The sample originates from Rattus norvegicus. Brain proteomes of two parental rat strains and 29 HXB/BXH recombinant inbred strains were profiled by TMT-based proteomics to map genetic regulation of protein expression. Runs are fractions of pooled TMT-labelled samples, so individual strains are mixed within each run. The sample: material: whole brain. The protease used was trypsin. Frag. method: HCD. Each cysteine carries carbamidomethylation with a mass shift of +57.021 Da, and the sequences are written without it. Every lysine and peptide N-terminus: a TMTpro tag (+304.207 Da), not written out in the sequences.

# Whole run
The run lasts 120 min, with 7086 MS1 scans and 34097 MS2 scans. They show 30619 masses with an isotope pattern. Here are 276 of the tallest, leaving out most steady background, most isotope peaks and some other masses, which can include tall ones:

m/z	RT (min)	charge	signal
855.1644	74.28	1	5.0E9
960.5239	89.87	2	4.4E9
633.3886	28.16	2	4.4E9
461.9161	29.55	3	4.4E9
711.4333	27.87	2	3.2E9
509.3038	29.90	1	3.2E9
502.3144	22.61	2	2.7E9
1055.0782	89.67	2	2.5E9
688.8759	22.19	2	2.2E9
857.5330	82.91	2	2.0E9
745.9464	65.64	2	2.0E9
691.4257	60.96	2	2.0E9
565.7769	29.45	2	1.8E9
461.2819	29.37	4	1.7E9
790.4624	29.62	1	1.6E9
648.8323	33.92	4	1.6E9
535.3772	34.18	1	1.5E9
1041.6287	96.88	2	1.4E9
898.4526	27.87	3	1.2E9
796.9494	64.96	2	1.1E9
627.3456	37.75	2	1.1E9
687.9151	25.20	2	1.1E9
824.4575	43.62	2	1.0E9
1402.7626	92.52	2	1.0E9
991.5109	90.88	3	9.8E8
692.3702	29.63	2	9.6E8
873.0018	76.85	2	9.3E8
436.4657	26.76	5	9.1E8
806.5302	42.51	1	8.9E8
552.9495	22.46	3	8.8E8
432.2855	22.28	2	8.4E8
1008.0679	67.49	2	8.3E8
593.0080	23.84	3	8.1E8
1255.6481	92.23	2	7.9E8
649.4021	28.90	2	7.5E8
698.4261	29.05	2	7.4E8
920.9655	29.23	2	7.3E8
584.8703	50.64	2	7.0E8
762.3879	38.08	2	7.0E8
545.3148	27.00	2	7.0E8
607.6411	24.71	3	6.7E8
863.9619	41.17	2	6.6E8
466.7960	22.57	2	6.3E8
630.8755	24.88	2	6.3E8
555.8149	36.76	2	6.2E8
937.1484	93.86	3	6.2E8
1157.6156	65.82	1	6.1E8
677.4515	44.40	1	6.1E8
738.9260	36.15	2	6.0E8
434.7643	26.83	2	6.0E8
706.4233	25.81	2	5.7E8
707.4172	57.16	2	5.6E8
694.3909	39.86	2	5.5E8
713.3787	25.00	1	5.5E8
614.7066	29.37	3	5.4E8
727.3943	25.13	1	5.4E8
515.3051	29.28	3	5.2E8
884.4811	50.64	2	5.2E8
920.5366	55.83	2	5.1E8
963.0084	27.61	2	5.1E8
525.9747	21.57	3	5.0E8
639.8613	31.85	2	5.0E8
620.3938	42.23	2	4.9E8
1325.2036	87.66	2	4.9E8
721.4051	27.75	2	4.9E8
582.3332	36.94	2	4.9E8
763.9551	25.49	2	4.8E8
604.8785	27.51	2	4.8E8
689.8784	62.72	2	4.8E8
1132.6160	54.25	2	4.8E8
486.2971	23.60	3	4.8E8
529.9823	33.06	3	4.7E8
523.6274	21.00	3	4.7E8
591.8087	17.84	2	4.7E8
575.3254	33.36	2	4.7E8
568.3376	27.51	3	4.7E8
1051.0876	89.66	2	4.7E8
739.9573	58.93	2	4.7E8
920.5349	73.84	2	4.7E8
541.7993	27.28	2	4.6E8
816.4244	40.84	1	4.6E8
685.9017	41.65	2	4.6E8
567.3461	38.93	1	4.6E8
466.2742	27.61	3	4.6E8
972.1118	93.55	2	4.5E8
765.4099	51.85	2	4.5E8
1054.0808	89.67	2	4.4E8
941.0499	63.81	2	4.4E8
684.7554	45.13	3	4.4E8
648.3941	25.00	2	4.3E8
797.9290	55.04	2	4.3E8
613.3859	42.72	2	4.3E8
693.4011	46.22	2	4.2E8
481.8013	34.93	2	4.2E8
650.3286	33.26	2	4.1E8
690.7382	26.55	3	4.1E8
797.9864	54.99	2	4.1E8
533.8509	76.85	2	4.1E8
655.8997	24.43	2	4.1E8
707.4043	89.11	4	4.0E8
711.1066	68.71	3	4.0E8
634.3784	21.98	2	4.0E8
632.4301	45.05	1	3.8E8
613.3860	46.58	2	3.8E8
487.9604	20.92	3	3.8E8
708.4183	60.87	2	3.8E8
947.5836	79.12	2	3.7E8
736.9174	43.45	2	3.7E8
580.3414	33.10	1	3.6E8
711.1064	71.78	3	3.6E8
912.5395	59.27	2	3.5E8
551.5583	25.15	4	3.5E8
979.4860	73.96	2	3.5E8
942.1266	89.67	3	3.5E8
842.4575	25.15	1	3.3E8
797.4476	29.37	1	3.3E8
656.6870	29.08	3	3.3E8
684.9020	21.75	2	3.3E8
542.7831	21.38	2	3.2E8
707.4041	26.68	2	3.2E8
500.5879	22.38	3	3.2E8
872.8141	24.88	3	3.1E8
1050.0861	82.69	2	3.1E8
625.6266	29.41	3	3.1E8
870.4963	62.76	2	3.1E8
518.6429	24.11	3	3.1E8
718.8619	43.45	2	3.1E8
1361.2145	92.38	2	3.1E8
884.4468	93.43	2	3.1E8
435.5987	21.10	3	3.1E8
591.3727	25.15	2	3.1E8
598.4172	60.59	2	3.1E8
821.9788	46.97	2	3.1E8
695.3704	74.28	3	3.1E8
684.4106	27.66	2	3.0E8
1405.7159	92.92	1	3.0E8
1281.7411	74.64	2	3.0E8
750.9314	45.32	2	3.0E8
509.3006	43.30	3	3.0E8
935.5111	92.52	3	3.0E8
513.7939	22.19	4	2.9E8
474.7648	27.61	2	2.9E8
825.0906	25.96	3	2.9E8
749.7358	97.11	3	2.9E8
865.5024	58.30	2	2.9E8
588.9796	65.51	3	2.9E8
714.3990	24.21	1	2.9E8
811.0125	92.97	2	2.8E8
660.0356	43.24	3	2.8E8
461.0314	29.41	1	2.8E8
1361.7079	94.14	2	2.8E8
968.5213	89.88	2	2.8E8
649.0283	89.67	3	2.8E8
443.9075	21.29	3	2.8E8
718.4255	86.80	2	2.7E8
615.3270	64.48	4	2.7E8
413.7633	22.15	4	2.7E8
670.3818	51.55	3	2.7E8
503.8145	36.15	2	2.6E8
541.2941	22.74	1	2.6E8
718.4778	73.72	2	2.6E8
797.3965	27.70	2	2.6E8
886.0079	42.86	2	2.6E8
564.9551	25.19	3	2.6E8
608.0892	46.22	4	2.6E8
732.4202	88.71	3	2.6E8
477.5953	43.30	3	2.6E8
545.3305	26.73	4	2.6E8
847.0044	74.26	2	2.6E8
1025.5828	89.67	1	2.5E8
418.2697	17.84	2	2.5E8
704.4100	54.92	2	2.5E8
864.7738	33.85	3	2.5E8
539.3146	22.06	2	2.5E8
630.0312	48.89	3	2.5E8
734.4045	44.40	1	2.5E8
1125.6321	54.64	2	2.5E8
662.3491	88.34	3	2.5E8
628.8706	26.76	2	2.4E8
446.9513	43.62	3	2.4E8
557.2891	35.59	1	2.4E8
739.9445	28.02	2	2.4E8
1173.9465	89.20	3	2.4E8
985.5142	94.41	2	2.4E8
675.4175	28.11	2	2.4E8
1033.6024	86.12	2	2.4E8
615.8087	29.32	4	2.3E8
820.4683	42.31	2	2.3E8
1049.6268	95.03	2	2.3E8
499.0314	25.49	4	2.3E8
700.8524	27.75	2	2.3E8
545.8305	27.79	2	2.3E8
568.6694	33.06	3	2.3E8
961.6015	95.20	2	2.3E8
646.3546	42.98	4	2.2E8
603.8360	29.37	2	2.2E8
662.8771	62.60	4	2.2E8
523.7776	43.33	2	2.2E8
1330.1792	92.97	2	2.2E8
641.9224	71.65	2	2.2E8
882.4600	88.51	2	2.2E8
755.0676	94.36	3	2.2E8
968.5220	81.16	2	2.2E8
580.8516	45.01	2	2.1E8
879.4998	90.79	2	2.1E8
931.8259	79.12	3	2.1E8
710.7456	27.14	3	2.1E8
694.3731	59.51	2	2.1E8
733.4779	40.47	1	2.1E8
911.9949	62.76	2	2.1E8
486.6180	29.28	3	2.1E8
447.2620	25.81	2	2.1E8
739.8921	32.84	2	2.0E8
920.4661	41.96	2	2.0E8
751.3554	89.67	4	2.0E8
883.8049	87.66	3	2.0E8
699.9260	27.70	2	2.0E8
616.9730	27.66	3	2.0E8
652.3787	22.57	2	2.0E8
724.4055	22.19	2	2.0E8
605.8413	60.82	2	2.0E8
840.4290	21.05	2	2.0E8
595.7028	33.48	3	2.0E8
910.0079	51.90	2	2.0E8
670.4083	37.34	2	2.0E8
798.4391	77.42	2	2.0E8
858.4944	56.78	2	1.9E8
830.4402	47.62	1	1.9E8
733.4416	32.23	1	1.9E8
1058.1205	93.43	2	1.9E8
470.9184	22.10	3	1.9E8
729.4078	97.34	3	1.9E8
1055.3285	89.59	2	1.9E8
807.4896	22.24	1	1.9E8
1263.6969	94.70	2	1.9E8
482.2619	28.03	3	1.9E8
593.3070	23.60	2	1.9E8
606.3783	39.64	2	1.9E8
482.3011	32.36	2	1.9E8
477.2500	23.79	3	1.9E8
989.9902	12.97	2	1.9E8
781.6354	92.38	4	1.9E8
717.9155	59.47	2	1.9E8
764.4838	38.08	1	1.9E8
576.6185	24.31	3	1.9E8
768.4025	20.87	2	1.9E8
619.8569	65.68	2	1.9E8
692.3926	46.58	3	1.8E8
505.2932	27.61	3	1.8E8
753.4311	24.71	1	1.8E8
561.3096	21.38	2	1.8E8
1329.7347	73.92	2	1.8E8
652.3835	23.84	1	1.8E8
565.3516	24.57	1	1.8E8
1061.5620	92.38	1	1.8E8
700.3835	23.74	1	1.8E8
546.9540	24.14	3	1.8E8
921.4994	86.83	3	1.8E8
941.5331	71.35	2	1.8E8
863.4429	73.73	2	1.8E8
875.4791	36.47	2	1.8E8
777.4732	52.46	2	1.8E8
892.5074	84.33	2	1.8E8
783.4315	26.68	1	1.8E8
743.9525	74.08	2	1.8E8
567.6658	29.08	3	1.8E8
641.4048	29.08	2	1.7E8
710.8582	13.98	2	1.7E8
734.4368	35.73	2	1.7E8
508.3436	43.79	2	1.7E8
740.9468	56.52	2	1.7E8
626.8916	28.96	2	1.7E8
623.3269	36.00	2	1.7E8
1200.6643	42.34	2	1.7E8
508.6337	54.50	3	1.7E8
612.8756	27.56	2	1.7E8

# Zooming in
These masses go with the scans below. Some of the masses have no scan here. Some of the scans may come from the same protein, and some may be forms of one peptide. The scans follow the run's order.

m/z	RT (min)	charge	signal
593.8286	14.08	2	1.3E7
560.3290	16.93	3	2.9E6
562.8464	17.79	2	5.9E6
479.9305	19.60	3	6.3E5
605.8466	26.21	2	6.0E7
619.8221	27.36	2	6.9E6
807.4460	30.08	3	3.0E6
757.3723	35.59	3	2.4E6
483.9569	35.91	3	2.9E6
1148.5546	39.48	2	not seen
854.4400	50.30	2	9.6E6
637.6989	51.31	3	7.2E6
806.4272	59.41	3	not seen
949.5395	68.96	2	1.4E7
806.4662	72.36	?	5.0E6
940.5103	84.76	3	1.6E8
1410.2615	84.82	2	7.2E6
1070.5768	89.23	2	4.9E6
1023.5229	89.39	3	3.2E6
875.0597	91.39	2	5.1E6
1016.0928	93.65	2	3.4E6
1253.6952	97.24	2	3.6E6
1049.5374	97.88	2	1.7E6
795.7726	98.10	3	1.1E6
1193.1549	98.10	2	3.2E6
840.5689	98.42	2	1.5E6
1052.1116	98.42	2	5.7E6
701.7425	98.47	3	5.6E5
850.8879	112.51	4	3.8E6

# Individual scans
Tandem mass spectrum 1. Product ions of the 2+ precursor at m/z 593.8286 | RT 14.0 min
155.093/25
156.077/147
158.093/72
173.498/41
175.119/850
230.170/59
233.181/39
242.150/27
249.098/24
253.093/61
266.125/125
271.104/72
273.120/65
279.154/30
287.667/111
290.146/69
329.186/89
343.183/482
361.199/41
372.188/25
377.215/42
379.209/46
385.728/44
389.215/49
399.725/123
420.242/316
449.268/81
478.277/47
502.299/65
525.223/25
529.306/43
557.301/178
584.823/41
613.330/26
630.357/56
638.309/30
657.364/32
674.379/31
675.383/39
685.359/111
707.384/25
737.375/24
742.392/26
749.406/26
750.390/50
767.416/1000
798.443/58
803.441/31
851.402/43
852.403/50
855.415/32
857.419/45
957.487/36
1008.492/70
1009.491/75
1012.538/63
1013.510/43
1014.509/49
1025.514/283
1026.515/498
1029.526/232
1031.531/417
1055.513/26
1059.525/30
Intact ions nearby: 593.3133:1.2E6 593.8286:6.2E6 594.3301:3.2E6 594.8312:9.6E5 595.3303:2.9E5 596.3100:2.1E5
Match: DHQLVDR (prob. 0.99)
Protein: Sodium-dependent dopamine transporter (Slc6a3, P23977)
Matched peaks:
  767.416 y6
  175.119 y1
  420.242 b1
  557.301 b2
  266.125 int HQ
  399.725 b4²⁺
  685.359 b3
  158.093 y1-NH3
  290.146 y2
  273.120 y2-NH3
  502.299 y4
  1012.538 b6
  798.443 b4
  630.357 y5
  750.390 y6-NH3
  389.215 y3
  478.277 int HQLV
  379.209 int HQL
  529.306 a2
  584.823 parent-H2O²⁺
  657.364 a3
  242.150 int QL
  613.330 y5-NH3
  749.406 y6-H2O
  372.188 y3-NH3

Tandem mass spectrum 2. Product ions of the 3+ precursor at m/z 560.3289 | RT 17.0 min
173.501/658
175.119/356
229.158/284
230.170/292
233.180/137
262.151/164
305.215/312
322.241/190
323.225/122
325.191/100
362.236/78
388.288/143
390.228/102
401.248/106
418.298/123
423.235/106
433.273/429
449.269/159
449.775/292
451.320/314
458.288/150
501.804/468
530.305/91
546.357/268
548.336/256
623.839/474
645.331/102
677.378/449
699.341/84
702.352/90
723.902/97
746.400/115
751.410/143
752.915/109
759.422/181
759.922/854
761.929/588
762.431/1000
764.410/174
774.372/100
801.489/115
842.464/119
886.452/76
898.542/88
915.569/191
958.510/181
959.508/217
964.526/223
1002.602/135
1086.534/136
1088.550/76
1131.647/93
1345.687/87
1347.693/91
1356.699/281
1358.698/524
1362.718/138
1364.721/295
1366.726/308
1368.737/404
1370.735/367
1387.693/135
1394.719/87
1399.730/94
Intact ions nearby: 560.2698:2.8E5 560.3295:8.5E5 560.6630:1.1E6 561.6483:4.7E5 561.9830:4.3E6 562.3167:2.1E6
Match: GSVESPPNRK (prob. 0.99)
Protein: Selenocysteine lyase (Scly, Q68FT9)
Matched peaks:
  501.804 y6²⁺
  677.378 b4
  451.320 y1
  305.215 cleaved tag
  449.775 y5-NH3²⁺
  548.336 b3
  959.508 b7+i
  915.569 y5
  958.510 b7
  764.410 b5
  449.269 b2
  458.288 y5²⁺
  1002.602 y6
  746.400 b5-H2O
  801.489 y4-NH3
  401.248 y4-NH3²⁺
  1131.647 y7
  898.542 y5-NH3
  362.236 b1

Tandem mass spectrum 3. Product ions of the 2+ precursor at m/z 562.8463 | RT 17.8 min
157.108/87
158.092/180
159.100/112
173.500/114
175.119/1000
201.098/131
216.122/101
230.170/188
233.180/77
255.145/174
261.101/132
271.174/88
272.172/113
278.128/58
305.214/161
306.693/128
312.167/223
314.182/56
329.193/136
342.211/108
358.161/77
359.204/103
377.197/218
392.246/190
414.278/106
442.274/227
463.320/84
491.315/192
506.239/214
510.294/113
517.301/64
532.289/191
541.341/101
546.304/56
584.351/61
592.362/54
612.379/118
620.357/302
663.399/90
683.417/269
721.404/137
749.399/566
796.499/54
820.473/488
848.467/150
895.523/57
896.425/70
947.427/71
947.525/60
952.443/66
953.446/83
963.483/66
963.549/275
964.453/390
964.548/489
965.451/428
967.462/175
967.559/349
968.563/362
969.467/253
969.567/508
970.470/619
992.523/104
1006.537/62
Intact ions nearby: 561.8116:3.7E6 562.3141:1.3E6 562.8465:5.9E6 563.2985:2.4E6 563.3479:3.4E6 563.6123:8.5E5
Match: HVAAIGPR (prob. 0.99)
Protein: Phosphatidylinositol 4-kinase alpha (Pi4ka, O08662)
Matched peaks:
  175.119 y1
  683.417 b4
  442.274 b1
  312.167 y3-NH3
  158.092 y1-NH3
  255.145 y2-NH3
  305.214 cleaved tag
  329.193 y3
  612.379 b3
  272.172 y2
  342.211 b4²⁺
  414.278 a1
  541.341 b2
  157.108 y1-H2O
  584.351 y6
  796.499 b5

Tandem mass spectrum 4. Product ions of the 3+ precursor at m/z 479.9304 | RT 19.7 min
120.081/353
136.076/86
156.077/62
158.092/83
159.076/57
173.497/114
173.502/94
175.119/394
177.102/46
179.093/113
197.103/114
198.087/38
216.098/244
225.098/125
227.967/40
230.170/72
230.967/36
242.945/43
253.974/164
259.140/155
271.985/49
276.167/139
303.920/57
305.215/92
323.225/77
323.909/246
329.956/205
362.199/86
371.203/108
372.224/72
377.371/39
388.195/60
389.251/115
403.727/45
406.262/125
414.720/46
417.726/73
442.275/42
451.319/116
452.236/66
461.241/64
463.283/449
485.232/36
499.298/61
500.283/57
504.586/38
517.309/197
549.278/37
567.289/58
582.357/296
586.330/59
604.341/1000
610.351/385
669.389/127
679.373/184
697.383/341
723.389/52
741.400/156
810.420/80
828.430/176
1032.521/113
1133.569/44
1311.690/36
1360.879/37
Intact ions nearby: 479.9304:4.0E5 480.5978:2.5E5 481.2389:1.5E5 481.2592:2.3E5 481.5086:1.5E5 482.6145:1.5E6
Match: TFGMDMK (prob. 0.45) / TGFMDMK (prob. 0.10)
The peaks leave doubt about the order of one residue pair.
Protein: Regulator of G-protein signaling 1 (Rgs1, P97844), if the peptide is right
Matched peaks under the best match:
  610.351 b3
  120.081 immonium F
  697.383 y3
  582.357 y2
  679.373 y3-H2O
  828.430 y4
  741.400 b4
  406.262 b1
  451.319 y1
  1032.521 y6
  305.215 cleaved tag
  810.420 y4-H2O
  723.389 b4-H2O
  414.720 y4²⁺

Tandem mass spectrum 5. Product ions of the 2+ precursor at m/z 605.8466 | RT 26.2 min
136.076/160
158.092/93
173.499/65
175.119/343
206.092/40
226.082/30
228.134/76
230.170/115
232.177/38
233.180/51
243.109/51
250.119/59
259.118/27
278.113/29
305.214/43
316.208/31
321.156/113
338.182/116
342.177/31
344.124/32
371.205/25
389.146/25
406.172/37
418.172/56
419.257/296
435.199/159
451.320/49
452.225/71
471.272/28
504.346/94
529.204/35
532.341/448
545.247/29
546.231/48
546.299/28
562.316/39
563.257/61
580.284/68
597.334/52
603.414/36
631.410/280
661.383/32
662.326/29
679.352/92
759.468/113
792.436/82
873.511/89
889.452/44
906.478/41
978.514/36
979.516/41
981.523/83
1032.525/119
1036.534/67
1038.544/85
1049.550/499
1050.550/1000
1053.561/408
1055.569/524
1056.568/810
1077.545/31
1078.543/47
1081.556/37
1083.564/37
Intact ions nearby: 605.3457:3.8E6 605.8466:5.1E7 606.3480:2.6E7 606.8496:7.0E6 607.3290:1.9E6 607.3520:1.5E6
Match: NIVQNYR (prob. 0.99)
Protein: Sideroflexin-3 (Sfxn3, Q9JHY2)
Matched peaks:
  532.341 b2
  175.119 y1
  419.257 b1
  631.410 b3
  136.076 immonium Y
  435.199 y3-NH3
  338.182 y2
  759.468 b4
  321.156 y2-NH3
  504.346 a2
  158.092 y1-NH3
  679.352 y5
  873.511 b5
  792.436 y6
  452.225 y3
  580.284 y4
  563.257 y4-NH3
  597.334 parent-NH3²⁺
  305.214 cleaved tag
  406.172 int QNY
  603.414 a3
  342.177 int VQN
  662.326 y5-NH3

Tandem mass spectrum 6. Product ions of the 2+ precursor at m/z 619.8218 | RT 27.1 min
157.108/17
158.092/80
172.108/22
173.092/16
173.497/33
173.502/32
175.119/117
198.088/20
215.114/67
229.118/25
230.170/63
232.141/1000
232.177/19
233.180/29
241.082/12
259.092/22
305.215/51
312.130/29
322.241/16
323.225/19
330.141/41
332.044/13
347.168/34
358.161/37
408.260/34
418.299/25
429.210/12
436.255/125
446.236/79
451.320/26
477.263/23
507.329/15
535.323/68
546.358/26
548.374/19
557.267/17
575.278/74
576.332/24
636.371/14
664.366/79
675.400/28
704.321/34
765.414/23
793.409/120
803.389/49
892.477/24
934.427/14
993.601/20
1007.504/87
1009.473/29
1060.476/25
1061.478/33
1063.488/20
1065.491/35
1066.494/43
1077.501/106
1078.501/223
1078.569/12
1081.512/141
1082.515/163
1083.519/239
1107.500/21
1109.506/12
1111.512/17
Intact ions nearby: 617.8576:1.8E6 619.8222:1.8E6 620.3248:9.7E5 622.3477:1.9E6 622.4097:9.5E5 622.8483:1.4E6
Match: MVEEVDGR (prob. 0.99)
Protein: protein-tyrosine-phosphatase (Ptprd, A0ABK0LD14)
Matched peaks:
  232.141 y2
  436.255 b1
  793.409 b4
  175.119 y1
  1007.504 b6
  158.092 y1-NH3
  664.366 b3
  446.236 y4
  575.278 y5
  535.323 b2
  215.114 y2-NH3
  305.215 cleaved tag
  803.389 y7
  330.141 y3-NH3
  358.161 int VEE
  347.168 y3
  408.260 a1
  704.321 y6
  229.118 int VE
  892.477 b5
  765.414 a4
  259.092 int EE
  557.267 y5-H2O
  157.108 y1-H2O
  507.329 a2
  636.371 a3
  241.082 int EE-H2O
  429.210 y4-NH3

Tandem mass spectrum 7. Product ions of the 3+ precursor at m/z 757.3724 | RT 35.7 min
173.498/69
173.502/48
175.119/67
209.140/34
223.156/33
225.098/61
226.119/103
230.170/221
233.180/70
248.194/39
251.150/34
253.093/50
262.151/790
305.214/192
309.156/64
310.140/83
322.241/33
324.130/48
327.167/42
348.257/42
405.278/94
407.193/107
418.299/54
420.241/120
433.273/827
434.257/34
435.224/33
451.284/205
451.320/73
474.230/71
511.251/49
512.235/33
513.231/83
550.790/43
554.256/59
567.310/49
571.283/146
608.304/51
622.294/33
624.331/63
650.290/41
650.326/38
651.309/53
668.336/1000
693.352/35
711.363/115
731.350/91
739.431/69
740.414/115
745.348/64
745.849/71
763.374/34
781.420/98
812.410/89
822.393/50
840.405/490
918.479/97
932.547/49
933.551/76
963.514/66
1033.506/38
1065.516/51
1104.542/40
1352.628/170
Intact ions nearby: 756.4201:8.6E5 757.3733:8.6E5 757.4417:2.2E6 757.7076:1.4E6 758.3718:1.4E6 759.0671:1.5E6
Match: DFGSEPQTADHLPPPDSR (prob. 0.99)
Protein: YLP motif-containing protein 1 (Ylpm1, A0A0G2JYQ3)
Matched peaks:
  668.336 y6
  262.151 y2
  840.405 b5
  305.214 cleaved tag
  1352.628 b10
  571.283 y5
  420.241 b1
  711.363 b4
  407.193 int PPPD
  226.119 int PQ
  781.420 y7
  918.479 y8
  812.410 a5
  310.140 int PPD
  513.231 int PQTAD
  474.230 y4
  745.849 b11²⁺+i
  175.119 y1
  309.156 int PQT-H2O
  745.348 b11²⁺
  624.331 b3
  225.098 int DH-CO
  554.256 y5-NH3
  651.309 y6-NH3
  1065.516 b7
  822.393 b5-H2O
  253.093 int DH
  567.310 b2
  324.130 int ADH
  327.167 int PQT
  650.290 int PQTADH
  1104.542 y10
  1033.506 y9
  650.326 y6-H2O
  693.352 b4-H2O
  251.150 int HL
  223.156 int HL-CO

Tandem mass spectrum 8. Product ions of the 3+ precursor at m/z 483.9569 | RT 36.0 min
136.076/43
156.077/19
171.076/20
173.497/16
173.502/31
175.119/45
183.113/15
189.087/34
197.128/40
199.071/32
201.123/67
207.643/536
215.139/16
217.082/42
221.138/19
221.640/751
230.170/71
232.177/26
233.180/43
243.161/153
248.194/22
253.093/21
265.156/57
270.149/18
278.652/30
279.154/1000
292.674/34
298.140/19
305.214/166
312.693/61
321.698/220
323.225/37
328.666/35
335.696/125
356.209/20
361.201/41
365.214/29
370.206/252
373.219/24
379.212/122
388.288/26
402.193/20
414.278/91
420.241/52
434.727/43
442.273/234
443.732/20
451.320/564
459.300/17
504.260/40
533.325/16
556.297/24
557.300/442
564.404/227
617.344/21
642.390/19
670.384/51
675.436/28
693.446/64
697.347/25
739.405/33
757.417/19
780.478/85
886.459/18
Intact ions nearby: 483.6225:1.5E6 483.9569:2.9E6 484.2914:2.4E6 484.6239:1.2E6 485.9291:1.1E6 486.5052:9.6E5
Match: HDLSELK (prob. 0.99)
Protein: Golgin B1 (Golgb1, G3V6A8)
Matched peaks:
  279.154 b2²⁺
  221.640 b1²⁺
  451.320 y1
  557.300 b2
  370.206 b4-H2O²⁺
  442.273 b1
  564.404 y2
  305.214 cleaved tag
  335.696 b3²⁺
  379.212 b4²⁺
  414.278 a1
  780.478 y4
  201.123 int LS
  693.446 y3
  670.384 b3
  434.727 b5-H2O²⁺
  217.082 int SE
  189.087 int SE-CO
  739.405 b4-H2O
  199.071 int SE-H2O
  675.436 y3-H2O
  443.732 b5²⁺
  642.390 a3
  757.417 b4
  886.459 b5
  270.149 b2-H2O²⁺
  183.113 int LS-H2O

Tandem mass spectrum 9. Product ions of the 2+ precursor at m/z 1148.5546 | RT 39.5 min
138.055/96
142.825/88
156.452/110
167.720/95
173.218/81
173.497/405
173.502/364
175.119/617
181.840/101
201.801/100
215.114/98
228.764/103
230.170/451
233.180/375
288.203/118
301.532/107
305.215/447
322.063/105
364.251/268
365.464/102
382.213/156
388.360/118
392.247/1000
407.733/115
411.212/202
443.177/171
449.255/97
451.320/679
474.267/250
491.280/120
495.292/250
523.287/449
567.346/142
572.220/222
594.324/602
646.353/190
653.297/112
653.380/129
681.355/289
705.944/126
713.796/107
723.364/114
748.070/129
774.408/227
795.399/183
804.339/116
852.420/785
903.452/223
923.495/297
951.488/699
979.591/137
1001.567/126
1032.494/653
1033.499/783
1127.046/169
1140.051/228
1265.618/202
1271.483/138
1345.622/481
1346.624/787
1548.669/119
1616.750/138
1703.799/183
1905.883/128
Match: SMASGGGVPTDEEQATGLER (prob. 0.99)
Protein: Cytochrome c oxidase subunit 5B, mitochondrial (Cox5b, P12075)
Matched peaks:
  392.247 b1
  1346.624 y12+i
  852.420 b7
  1033.499 y9+i
  951.488 b8
  1032.494 y9
  175.119 y1
  594.324 b3
  1345.622 y12
  523.287 b2
  305.215 cleaved tag
  923.495 a8
  681.355 b4
  364.251 a1
  474.267 y4
  495.292 a2
  1140.051 parent-NH3²⁺
  774.408 y7
  903.452 y8
  572.220 int PTDEE
  646.353 y6
  795.399 b6
  1703.799 b15-H2O
  443.177 int PTDE

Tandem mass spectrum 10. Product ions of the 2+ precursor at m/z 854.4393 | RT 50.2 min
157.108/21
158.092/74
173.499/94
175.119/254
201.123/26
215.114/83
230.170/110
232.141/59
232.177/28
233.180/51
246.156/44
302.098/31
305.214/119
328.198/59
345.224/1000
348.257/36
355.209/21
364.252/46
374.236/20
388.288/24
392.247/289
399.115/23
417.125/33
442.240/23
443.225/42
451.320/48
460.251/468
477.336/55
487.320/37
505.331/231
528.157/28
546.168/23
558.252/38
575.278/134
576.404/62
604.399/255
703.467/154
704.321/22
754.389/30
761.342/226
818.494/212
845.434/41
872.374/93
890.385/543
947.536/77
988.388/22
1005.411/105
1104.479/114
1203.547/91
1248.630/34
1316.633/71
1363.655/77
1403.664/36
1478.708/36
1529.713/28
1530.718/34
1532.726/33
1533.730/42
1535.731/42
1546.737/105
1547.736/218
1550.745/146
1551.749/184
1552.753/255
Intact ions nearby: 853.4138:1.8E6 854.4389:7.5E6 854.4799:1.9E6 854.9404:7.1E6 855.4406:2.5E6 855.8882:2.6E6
Match: SLVVDEGEDDLGR (prob. 0.99)
Protein: Copper chaperone for superoxide dismutase (Ccs, Q9JK72)
Matched peaks:
  345.224 y3
  890.385 y8
  460.251 y4
  392.247 b1
  604.399 b3
  175.119 y1
  505.331 b2
  761.342 y7
  818.494 b5
  703.467 b4
  575.278 y5
  305.214 cleaved tag
  1104.479 y10
  1005.411 y9
  872.374 y8-H2O
  1203.547 y11
  215.114 y2-NH3
  947.536 b6
  1363.655 b10
  158.092 y1-NH3
  1316.633 y12
  576.404 a3
  232.141 y2
  328.198 y3-NH3
  477.336 a2
  364.252 a1
  443.225 y4-NH3
  845.434 parent-H2O²⁺
  558.252 y5-NH3
  487.320 b2-H2O
  1248.630 b9
  417.125 int GEDD
  302.098 int DEG
  442.240 y4-H2O
  988.388 y9-NH3
  704.321 y6
  157.108 y1-H2O

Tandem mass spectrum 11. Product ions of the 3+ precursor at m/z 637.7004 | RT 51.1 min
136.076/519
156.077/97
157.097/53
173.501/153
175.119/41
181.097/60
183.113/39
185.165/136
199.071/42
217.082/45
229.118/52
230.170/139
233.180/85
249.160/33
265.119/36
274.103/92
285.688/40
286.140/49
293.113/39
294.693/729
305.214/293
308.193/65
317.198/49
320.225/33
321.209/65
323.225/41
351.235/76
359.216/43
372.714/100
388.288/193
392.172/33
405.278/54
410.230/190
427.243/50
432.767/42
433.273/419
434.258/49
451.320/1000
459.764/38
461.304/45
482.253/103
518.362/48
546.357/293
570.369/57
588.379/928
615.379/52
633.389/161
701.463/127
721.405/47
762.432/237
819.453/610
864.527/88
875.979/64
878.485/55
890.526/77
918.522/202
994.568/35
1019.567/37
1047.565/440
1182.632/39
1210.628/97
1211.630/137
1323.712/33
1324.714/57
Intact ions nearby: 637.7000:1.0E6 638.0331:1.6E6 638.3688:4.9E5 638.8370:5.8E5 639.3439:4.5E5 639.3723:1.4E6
Match: QISEGVEYIHK (prob. 0.99)
Protein: Myosin light chain kinase, smooth muscle (Mylk, D3ZFU9)
Matched peaks:
  451.320 y1
  588.379 y2
  294.693 y2²⁺
  819.453 b5
  136.076 immonium Y
  1047.565 b7
  433.273 b1
  305.214 cleaved tag
  546.357 b2
  762.432 b4
  918.522 b6
  633.389 b3
  1211.630 b8+i
  701.463 y3
  1210.628 b8
  274.103 int SEG
  864.527 y4
  890.526 a6
  351.235 y3²⁺
  570.369 y2-H2O
  405.278 a1
  157.097 int GV
  229.118 int VE
  615.379 b3-H2O
  286.140 int EGV
  518.362 a2
  217.082 int SE
  199.071 int SE-H2O
  432.767 y4²⁺
  1182.632 a8
  293.113 int EY
  1019.567 a7
  265.119 int EY-CO
  1323.712 b9

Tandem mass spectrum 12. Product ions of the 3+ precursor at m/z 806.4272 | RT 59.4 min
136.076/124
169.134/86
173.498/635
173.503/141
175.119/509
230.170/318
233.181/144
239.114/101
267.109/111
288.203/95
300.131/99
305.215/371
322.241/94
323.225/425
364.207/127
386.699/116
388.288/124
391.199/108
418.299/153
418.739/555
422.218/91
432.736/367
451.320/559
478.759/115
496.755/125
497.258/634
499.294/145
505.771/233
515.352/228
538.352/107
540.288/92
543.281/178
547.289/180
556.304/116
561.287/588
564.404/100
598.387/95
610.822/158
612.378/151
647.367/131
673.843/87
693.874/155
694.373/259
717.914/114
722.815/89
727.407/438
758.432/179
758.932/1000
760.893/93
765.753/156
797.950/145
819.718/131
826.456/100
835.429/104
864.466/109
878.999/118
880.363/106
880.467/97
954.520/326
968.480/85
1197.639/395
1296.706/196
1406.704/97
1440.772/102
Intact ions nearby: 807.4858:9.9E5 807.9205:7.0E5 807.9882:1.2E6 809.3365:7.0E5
Match: GHLDHEQVGSVGLVEMLHR (prob. 0.99)
Protein: WD repeat domain phosphoinositide-interacting protein 4 (Wdr45, Q5U2Y0)
Matched peaks:
  497.258 b6²⁺
  561.287 b7²⁺
  175.119 y1
  727.407 b4
  1197.639 y11
  305.215 cleaved tag
  432.736 b5²⁺
  954.520 y8
  1296.706 y12
  610.822 b8²⁺
  612.378 b3
  499.294 b2
  364.207 b4²⁺
  556.304 y4
  864.466 b5
  880.467 y7-NH3
  760.893 b12²⁺
  673.843 b10-H2O²⁺

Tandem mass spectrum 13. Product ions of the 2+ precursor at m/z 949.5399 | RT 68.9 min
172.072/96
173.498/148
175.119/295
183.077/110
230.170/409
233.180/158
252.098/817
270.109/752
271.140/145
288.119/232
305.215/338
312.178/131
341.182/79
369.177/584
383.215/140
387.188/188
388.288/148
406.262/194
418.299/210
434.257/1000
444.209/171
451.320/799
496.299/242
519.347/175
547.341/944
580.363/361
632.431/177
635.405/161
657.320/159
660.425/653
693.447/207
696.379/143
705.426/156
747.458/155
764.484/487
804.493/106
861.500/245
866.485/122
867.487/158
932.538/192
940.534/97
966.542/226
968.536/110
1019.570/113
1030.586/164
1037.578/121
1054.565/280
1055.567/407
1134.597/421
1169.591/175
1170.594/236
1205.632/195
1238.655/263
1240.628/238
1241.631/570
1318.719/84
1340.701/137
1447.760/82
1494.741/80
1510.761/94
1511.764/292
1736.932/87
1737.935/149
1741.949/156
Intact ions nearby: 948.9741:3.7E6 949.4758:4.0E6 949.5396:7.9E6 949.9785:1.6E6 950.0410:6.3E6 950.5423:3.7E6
Match: ELISNASDALEK (prob. 0.99)
Protein: Heat shock protein 75 kDa, mitochondrial (Trap1, Q5XHZ0)
Matched peaks:
  434.257 b1
  547.341 b2
  451.320 y1
  660.425 b3
  764.484 y4
  1134.597 b8
  580.363 y2
  305.215 cleaved tag
  1238.655 y9
  861.500 b5
  966.542 y6
  693.447 y3
  1205.632 b9
  406.262 a1
  932.538 b6
  387.188 int SDAL
  632.431 a3
  519.347 a2
  747.458 b4
  1037.578 y7
  1019.570 b7
  940.534 parent-H2O²⁺
  1318.719 b10
  1447.760 b11

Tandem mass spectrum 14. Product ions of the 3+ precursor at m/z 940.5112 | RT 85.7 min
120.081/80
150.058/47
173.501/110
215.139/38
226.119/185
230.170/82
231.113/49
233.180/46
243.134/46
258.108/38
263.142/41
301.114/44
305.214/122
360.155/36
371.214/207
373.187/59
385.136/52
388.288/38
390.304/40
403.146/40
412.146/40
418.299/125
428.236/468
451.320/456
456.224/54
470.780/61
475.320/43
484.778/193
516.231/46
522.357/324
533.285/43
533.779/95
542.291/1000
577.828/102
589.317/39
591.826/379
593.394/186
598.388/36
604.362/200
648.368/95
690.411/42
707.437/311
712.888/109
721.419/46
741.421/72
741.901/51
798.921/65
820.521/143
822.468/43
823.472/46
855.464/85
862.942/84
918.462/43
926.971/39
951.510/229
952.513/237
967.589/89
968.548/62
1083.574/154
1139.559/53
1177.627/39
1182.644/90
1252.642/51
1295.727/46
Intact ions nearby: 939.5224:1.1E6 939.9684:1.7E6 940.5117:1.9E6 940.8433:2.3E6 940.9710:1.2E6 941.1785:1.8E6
Match: LGEHNIDVLEGNEQFINAAK (prob. 0.99)
Protein: Trypsin (P00761, Sus scrofa), a common contaminant
Matched peaks:
  542.291 b7²⁺
  428.236 b5²⁺
  451.320 y1
  591.826 b8²⁺
  522.357 y2
  707.437 y4
  371.214 b4²⁺
  604.362 b3
  484.778 b6²⁺
  593.394 y3
  1083.574 b7
  820.521 y5
  418.299 b1
  305.214 cleaved tag
  712.888 b10²⁺
  648.368 b9²⁺
  533.779 b7-NH3²⁺
  1182.644 b8
  967.589 y6
  855.464 b5
  862.942 b13²⁺
  120.081 immonium F
  741.421 b4
  968.548 b6
  243.134 int LE
  1295.727 b9
  301.114 int EGN
  533.285 b7-H2O²⁺
  475.320 b2
  918.462 b14-NH3²⁺
  690.411 y4-NH3
  390.304 a1
  926.971 b14²⁺
  258.108 int EQ
  215.139 int LE-CO

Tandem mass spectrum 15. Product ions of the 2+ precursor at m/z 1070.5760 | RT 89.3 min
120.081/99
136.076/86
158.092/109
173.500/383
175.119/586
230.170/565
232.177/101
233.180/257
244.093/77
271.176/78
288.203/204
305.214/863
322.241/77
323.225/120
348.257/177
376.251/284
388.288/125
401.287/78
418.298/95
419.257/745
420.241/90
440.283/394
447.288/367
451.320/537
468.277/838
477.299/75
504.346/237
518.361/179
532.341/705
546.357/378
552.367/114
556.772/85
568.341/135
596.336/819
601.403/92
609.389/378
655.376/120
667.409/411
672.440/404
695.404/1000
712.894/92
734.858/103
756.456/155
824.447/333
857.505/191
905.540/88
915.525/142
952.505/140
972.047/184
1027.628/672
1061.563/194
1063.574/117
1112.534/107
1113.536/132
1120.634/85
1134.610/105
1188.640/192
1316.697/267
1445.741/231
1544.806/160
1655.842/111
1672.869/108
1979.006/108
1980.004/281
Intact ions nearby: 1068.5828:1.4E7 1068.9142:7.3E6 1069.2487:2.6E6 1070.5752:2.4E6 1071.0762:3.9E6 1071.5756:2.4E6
Match: YQVEQCINEASIIIR (prob. 0.99)
Protein: Spermatid perinuclear RNA-binding protein (Strbp, Q9JKU6)
Matched peaks:
  695.404 b3
  305.214 cleaved tag
  468.277 b1
  596.336 b2
  175.119 y1
  667.409 a3
  672.440 y6
  440.283 a1
  824.447 b4
  1316.697 y11
  1445.741 y12
  288.203 y2
  1061.563 parent-H2O²⁺
  1188.640 y10
  1544.806 y13
  915.525 y8
  952.505 b5
  568.341 a2
  1113.536 b6+i
  1655.842 y14-NH3
  158.092 y1-NH3
  1672.869 y14
  1112.534 b6
  601.403 y5
  136.076 immonium Y
  401.287 y3
  271.176 y2-NH3
  244.093 int NE

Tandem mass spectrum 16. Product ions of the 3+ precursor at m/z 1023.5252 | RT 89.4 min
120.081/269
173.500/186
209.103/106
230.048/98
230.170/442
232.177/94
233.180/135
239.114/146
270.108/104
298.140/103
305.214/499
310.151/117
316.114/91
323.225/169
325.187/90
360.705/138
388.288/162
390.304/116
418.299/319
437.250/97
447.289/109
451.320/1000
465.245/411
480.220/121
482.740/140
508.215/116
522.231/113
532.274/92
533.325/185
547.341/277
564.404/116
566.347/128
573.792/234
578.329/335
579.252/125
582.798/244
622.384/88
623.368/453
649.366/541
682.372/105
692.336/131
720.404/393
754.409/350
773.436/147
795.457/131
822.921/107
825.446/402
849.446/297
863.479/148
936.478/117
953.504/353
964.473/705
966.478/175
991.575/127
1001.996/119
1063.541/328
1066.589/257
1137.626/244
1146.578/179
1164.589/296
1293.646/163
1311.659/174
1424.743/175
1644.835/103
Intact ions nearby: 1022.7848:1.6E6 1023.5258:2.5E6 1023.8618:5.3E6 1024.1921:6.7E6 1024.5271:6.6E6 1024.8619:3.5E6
Match: CLAAEDVTFIGPDTHAIQAMGDK (prob. 0.99)
Protein: Propionyl-CoA carboxylase alpha chain, mitochondrial (Pcca, P14882)
Matched peaks:
  451.320 y1
  964.473 b6
  649.366 b3
  305.214 cleaved tag
  623.368 y3
  465.245 b1
  825.446 y5
  720.404 b4
  953.504 y6
  754.409 y4
  578.329 b2
  1063.541 b7
  849.446 b5
  1164.589 b8
  120.081 immonium F
  1066.589 y7
  1137.626 y8
  1146.578 b8-H2O
  1424.743 b10
  966.478 b15²⁺
  1311.659 b9
  1293.646 b9-H2O
  239.114 int TH
  566.347 y2
  1001.996 b16²⁺
  310.151 int THA
  936.478 y6-NH3
  522.231 int PDTHA
  822.921 y13²⁺
  209.103 int HA
  270.108 int GPD
  1644.835 y13
  437.250 a1
  316.114 int AED

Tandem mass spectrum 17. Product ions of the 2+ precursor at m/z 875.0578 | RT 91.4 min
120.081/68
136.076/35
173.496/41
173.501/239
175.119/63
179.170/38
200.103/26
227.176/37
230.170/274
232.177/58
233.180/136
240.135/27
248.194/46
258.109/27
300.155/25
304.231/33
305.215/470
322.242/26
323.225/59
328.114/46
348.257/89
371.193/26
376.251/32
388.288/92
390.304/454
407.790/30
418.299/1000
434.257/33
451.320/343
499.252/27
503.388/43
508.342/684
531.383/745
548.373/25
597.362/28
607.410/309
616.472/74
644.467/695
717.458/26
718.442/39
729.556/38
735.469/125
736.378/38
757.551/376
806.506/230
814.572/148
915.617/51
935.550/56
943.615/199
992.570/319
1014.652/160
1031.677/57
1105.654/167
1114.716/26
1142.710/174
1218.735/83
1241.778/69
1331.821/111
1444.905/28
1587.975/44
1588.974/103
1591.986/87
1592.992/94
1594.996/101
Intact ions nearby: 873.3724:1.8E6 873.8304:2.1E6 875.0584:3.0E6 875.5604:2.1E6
Match: ILLLGEAQVGK (prob. 0.99)
Protein: Mitochondrial Rho GTPase 2 (Rhot2, Q7TSA0)
Matched peaks:
  418.299 b1
  531.383 b2
  644.467 b3
  508.342 y2
  305.215 cleaved tag
  390.304 a1
  757.551 b4
  451.320 y1
  992.570 y7
  607.410 y3
  806.506 y5
  943.615 b6
  1142.710 b8
  1105.654 y8
  1014.652 b7
  814.572 b5
  735.469 y4
  1331.821 y10
  1218.735 y9
  616.472 a3
  1241.778 b9
  935.550 y6
  915.617 a6
  503.388 a2
  718.442 y4-NH3
  729.556 a4
  227.176 int LL
  258.109 int GEA
  200.103 int AQ
  1114.716 a8
  717.458 y4-H2O
  371.193 int LGEA
  300.155 int LGE

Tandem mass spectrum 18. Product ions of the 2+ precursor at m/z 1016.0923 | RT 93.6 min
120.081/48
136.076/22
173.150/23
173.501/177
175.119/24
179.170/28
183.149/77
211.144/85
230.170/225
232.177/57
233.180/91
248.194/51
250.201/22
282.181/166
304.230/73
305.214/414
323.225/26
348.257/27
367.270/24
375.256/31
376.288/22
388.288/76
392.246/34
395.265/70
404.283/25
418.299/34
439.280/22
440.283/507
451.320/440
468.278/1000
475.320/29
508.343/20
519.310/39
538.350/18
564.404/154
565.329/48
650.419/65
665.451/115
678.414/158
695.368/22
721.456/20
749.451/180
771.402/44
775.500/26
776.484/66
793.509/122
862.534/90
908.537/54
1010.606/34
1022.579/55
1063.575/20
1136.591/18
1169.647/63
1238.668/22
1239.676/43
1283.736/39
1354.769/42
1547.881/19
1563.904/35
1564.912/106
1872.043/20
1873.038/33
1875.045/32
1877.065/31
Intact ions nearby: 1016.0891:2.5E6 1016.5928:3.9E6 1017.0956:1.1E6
Match: YPLALFNDQTLK (prob. 0.99)
Protein: Plasma protease C1 inhibitor (Serping1, Q6P734)
Matched peaks:
  468.278 b1
  440.283 a1
  451.320 y1
  305.214 cleaved tag
  749.451 b4
  282.181 int PLA
  678.414 b3
  564.404 y2
  793.509 y4
  665.451 y3
  862.534 b5
  211.144 int PL
  183.149 int PL-CO
  395.265 int PLAL
  776.484 y4-NH3
  650.419 a3
  1169.647 y7
  1022.579 y6
  908.537 y5
  120.081 immonium F
  565.329 b2
  1563.904 y11
  775.500 y4-H2O
  1238.668 b8
  136.076 immonium Y
  721.456 a4

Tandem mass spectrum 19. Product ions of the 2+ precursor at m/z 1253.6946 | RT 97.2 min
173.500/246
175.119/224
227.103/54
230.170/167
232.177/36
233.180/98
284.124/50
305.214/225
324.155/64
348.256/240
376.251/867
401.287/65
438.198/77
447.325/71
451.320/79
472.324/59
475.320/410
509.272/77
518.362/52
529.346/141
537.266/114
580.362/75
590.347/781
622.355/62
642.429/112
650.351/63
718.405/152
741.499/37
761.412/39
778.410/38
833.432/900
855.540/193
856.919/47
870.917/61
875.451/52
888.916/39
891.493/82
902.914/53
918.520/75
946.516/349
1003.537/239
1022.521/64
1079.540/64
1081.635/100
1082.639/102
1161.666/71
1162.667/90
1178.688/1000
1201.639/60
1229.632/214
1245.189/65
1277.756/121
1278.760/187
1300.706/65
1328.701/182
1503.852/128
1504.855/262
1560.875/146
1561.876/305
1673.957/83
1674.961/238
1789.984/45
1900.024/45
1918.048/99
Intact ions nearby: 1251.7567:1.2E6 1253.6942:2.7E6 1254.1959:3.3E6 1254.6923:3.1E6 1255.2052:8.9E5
Match: AVDQDLGPEVPPENVLGALLR (prob. 0.99)
Protein: ProSAAS (Pcsk1n, Q9QXU9)
Matched peaks:
  1178.688 y11
  833.432 b5
  376.251 b1
  590.347 b3
  475.320 b2
  946.516 b6
  348.256 a1
  1003.537 b7
  305.214 cleaved tag
  175.119 y1
  1229.632 b9
  855.540 y8
  1278.760 y12+i
  1328.701 b10
  718.405 b4
  1560.875 y15
  529.346 y5
  1503.852 y14
  1277.756 y12
  537.266 int PPENV
  642.429 y6
  1082.639 y10+i
  1081.635 y10
  1162.667 y11-NH3+i
  1673.957 y16
  438.198 int PPEN
  918.520 a6
  1161.666 y11-NH3
  447.325 a2
  1300.706 a10
  401.287 y3
  1245.189 parent-NH3²⁺
  324.155 int PPE
  650.351 int PPENVL
  1201.639 a9
  472.324 y4
  227.103 int PE
  284.124 int GPE
  1900.024 y18-NH3
  741.499 y7

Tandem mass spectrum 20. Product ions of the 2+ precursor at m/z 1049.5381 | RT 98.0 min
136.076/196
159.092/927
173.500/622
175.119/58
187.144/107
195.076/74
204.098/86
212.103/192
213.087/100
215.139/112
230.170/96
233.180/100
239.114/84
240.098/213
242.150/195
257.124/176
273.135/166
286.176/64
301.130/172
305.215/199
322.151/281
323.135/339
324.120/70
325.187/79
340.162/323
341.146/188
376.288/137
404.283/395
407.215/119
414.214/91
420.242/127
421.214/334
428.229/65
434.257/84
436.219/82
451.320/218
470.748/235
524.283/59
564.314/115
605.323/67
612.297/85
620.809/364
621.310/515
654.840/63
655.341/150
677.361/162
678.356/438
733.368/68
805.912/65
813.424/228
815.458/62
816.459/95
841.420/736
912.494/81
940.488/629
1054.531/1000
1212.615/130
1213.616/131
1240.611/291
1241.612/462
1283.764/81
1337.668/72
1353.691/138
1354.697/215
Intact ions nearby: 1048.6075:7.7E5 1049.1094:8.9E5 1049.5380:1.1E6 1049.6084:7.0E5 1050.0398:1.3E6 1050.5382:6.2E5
Match: VCNYVNWIQQTIAAN (prob. 0.99)
Protein: Trypsin (P00761, Sus scrofa), a common contaminant
Matched peaks:
  1054.531 b6
  159.092 immonium W
  841.420 b4
  940.488 b5
  678.356 b3
  404.283 b1
  1240.611 b7
  813.424 a4
  1354.697 b8+i
  305.215 cleaved tag
  136.076 immonium Y
  257.124 y3-H2O
  1353.691 b8
  376.288 a1
  1213.616 a7+i
  1212.615 a7
  564.314 b2
  414.214 int NWI
  204.098 y2
  912.494 a5
  428.229 int WIQ
  286.176 int TIA

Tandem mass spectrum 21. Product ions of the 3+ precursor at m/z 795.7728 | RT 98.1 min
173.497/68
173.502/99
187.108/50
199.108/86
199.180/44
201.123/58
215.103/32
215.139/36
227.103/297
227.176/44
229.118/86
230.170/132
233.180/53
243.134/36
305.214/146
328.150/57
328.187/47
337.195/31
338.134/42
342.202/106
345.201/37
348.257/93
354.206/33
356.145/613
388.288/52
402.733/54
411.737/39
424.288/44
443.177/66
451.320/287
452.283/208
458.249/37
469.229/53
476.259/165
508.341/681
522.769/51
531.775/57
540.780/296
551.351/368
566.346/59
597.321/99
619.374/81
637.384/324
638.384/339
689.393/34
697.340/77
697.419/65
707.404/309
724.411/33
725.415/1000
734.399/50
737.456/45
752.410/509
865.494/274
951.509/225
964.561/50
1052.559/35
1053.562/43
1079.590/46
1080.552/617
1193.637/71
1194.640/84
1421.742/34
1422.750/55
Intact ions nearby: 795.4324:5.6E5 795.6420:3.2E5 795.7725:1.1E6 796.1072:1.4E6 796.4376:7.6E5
Match: FVSSPEEILDVIDEGK (prob. 0.99)
Protein: Kinesin heavy chain isoform 5A (Kif5a, Q6QLM7)
Matched peaks:
  725.415 b4
  508.341 y2
  1080.552 b7
  356.145 int PEE
  752.410 y4
  551.351 b2
  638.384 b3
  637.384 y3
  707.404 b4-H2O
  227.103 int PE
  451.320 y1
  865.494 y5
  951.509 b6
  452.283 b1
  305.214 cleaved tag
  342.202 int ILD
  229.118 int LD
  199.108 int PE-CO
  1194.640 b8+i
  619.374 y3-H2O
  697.340 int PEEILD
  1193.637 b8
  443.177 int SPEE
  697.419 a4
  201.123 int LD-CO
  1422.750 b10+i
  469.229 int PEEI
  734.399 y4-H2O
  187.108 int VS
  964.561 y6
  328.187 int LDV
  1079.590 y7
  424.288 a1
  199.180 int IL-CO
  227.176 int IL
  1053.562 a7+i
  338.134 int PEE-H2O
  215.139 int EI-CO
  243.134 int EI
  1052.559 a7
  1421.742 b10
  215.103 int DV

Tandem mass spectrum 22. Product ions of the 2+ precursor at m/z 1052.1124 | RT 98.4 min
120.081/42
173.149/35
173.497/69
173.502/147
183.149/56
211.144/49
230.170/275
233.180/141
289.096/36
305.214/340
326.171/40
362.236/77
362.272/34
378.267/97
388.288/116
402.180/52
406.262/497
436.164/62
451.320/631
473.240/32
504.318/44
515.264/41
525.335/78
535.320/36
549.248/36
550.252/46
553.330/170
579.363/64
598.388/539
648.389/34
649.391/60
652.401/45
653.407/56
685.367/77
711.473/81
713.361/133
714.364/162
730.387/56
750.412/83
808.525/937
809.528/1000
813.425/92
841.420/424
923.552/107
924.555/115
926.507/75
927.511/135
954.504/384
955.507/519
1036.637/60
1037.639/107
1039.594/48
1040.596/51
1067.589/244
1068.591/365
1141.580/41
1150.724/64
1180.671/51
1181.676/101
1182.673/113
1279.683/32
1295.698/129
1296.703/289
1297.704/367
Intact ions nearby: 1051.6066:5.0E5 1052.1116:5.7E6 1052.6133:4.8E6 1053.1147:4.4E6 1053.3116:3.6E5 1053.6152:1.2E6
Match: TFCQLILDPIFK (prob. 0.99)
Protein: Elongation factor 2 (Eef2, P05197)
Matched peaks:
  808.525 y4
  451.320 y1
  598.388 y2
  406.262 b1
  841.420 b4
  954.504 b5
  305.214 cleaved tag
  1067.589 b6
  553.330 b2
  713.361 b3
  1295.698 b8
  924.555 y5+i
  923.552 y5
  378.267 a1
  813.425 a4
  711.473 y3
  525.335 a2
  685.367 a3
  926.507 a5
  436.164 int FCQ
  1036.637 y6
  183.149 int PI-CO
  402.180 int CQL
  1040.596 a6+i
  1180.671 b7
  211.144 int PI
  1039.594 a6
  120.081 immonium F
  515.264 int CQLI
  326.171 int LDP
  289.096 int CQ
  535.320 b2-H2O
  549.248 int FCQL
  473.240 int DPIF

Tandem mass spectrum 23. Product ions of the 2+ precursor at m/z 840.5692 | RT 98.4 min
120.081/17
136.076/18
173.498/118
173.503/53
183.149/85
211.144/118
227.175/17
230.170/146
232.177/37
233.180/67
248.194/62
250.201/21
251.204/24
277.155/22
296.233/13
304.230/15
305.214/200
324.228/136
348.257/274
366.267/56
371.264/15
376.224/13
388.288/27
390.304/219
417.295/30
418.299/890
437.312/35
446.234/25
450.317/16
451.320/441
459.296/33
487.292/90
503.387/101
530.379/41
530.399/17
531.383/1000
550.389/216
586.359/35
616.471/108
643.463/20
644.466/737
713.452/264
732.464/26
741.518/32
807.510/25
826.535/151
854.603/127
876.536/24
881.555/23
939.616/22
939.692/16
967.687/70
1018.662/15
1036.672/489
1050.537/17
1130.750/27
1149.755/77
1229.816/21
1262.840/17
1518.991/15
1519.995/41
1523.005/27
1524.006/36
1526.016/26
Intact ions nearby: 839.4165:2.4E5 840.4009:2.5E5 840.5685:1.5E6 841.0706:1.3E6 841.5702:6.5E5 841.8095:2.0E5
Match: LIIPIIYVK (prob. 0.99)
Protein: Glycogen synthase kinase-3 alpha (Gsk3a, P18265)
Matched peaks:
  531.383 b2
  418.299 b1
  644.466 b3
  1036.672 y6
  451.320 y1
  713.452 y3
  390.304 a1
  550.389 y2
  305.214 cleaved tag
  826.535 y4
  324.228 int IIP
  854.603 b5
  211.144 int IP
  616.471 a3
  503.387 a2
  487.292 int PIIY
  183.149 int IP-CO
  1149.755 y7
  967.687 b6
  437.312 int IIPI
  586.359 int PIIYV
  741.518 b4
  1130.750 b7
  939.616 y5
  277.155 int IY
  1229.816 b8
  136.076 immonium Y
  1262.840 y8
  227.175 int II
  939.692 a6
  376.224 int IYV

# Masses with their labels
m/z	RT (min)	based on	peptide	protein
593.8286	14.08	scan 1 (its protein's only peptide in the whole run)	DHQLVDR	Slc6a3 (rests on one peptide)
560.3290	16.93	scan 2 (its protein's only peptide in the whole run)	GSVESPPNRK	Scly (rests on one peptide)
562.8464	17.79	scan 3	HVAAIGPR	Pi4ka
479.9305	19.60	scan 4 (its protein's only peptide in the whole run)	TFGMDMK (only a guess)	Rgs1, if the peptide is right (rests on one peptide)
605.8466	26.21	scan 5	NIVQNYR	Sfxn3
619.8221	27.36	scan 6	MVEEVDGR	Ptprd
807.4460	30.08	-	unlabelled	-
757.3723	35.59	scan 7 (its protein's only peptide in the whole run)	DFGSEPQTADHLPPPDSR	Ylpm1 (rests on one peptide)
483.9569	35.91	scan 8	HDLSELK	Golgb1
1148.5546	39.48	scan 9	SMASGGGVPTDEEQATGLER	Cox5b
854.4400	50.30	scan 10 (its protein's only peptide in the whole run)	SLVVDEGEDDLGR	Ccs (rests on one peptide)
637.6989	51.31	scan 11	QISEGVEYIHK	Mylk
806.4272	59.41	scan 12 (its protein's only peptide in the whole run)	GHLDHEQVGSVGLVEMLHR	Wdr45 (rests on one peptide)
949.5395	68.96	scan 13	ELISNASDALEK	Trap1
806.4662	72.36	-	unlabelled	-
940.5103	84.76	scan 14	LGEHNIDVLEGNEQFINAAK	Trypsin (P00761) of Sus scrofa, a contaminant
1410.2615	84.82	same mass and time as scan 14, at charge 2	LGEHNIDVLEGNEQFINAAK	Trypsin (P00761) of Sus scrofa, a contaminant
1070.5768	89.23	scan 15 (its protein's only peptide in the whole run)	YQVEQCINEASIIIR	Strbp (rests on one peptide)
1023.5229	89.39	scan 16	CLAAEDVTFIGPDTHAIQAMGDK	Pcca
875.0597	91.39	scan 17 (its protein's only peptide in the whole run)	ILLLGEAQVGK	Rhot2 (rests on one peptide)
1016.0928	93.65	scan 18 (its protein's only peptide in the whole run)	YPLALFNDQTLK	Serping1 (rests on one peptide)
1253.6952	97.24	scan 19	AVDQDLGPEVPPENVLGALLR	Pcsk1n
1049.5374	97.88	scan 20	VCNYVNWIQQTIAAN	Trypsin (P00761) of Sus scrofa, a contaminant
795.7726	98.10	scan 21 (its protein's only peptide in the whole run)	FVSSPEEILDVIDEGK	Kif5a (rests on one peptide)
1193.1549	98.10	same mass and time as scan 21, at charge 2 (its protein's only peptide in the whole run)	FVSSPEEILDVIDEGK	Kif5a (rests on one peptide)
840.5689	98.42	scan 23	LIIPIIYVK	Gsk3a
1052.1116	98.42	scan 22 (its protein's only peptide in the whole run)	TFCQLILDPIFK	Eef2 (rests on one peptide)
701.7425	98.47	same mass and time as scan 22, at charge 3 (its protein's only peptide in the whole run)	TFCQLILDPIFK	Eef2 (rests on one peptide)
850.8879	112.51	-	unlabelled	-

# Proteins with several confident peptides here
- Scans 14 and 20: 2 peptides of Trypsin (P00761, Sus scrofa), a common contaminant. These scans cover residues 58-77 and 217-231 of its 231 residues.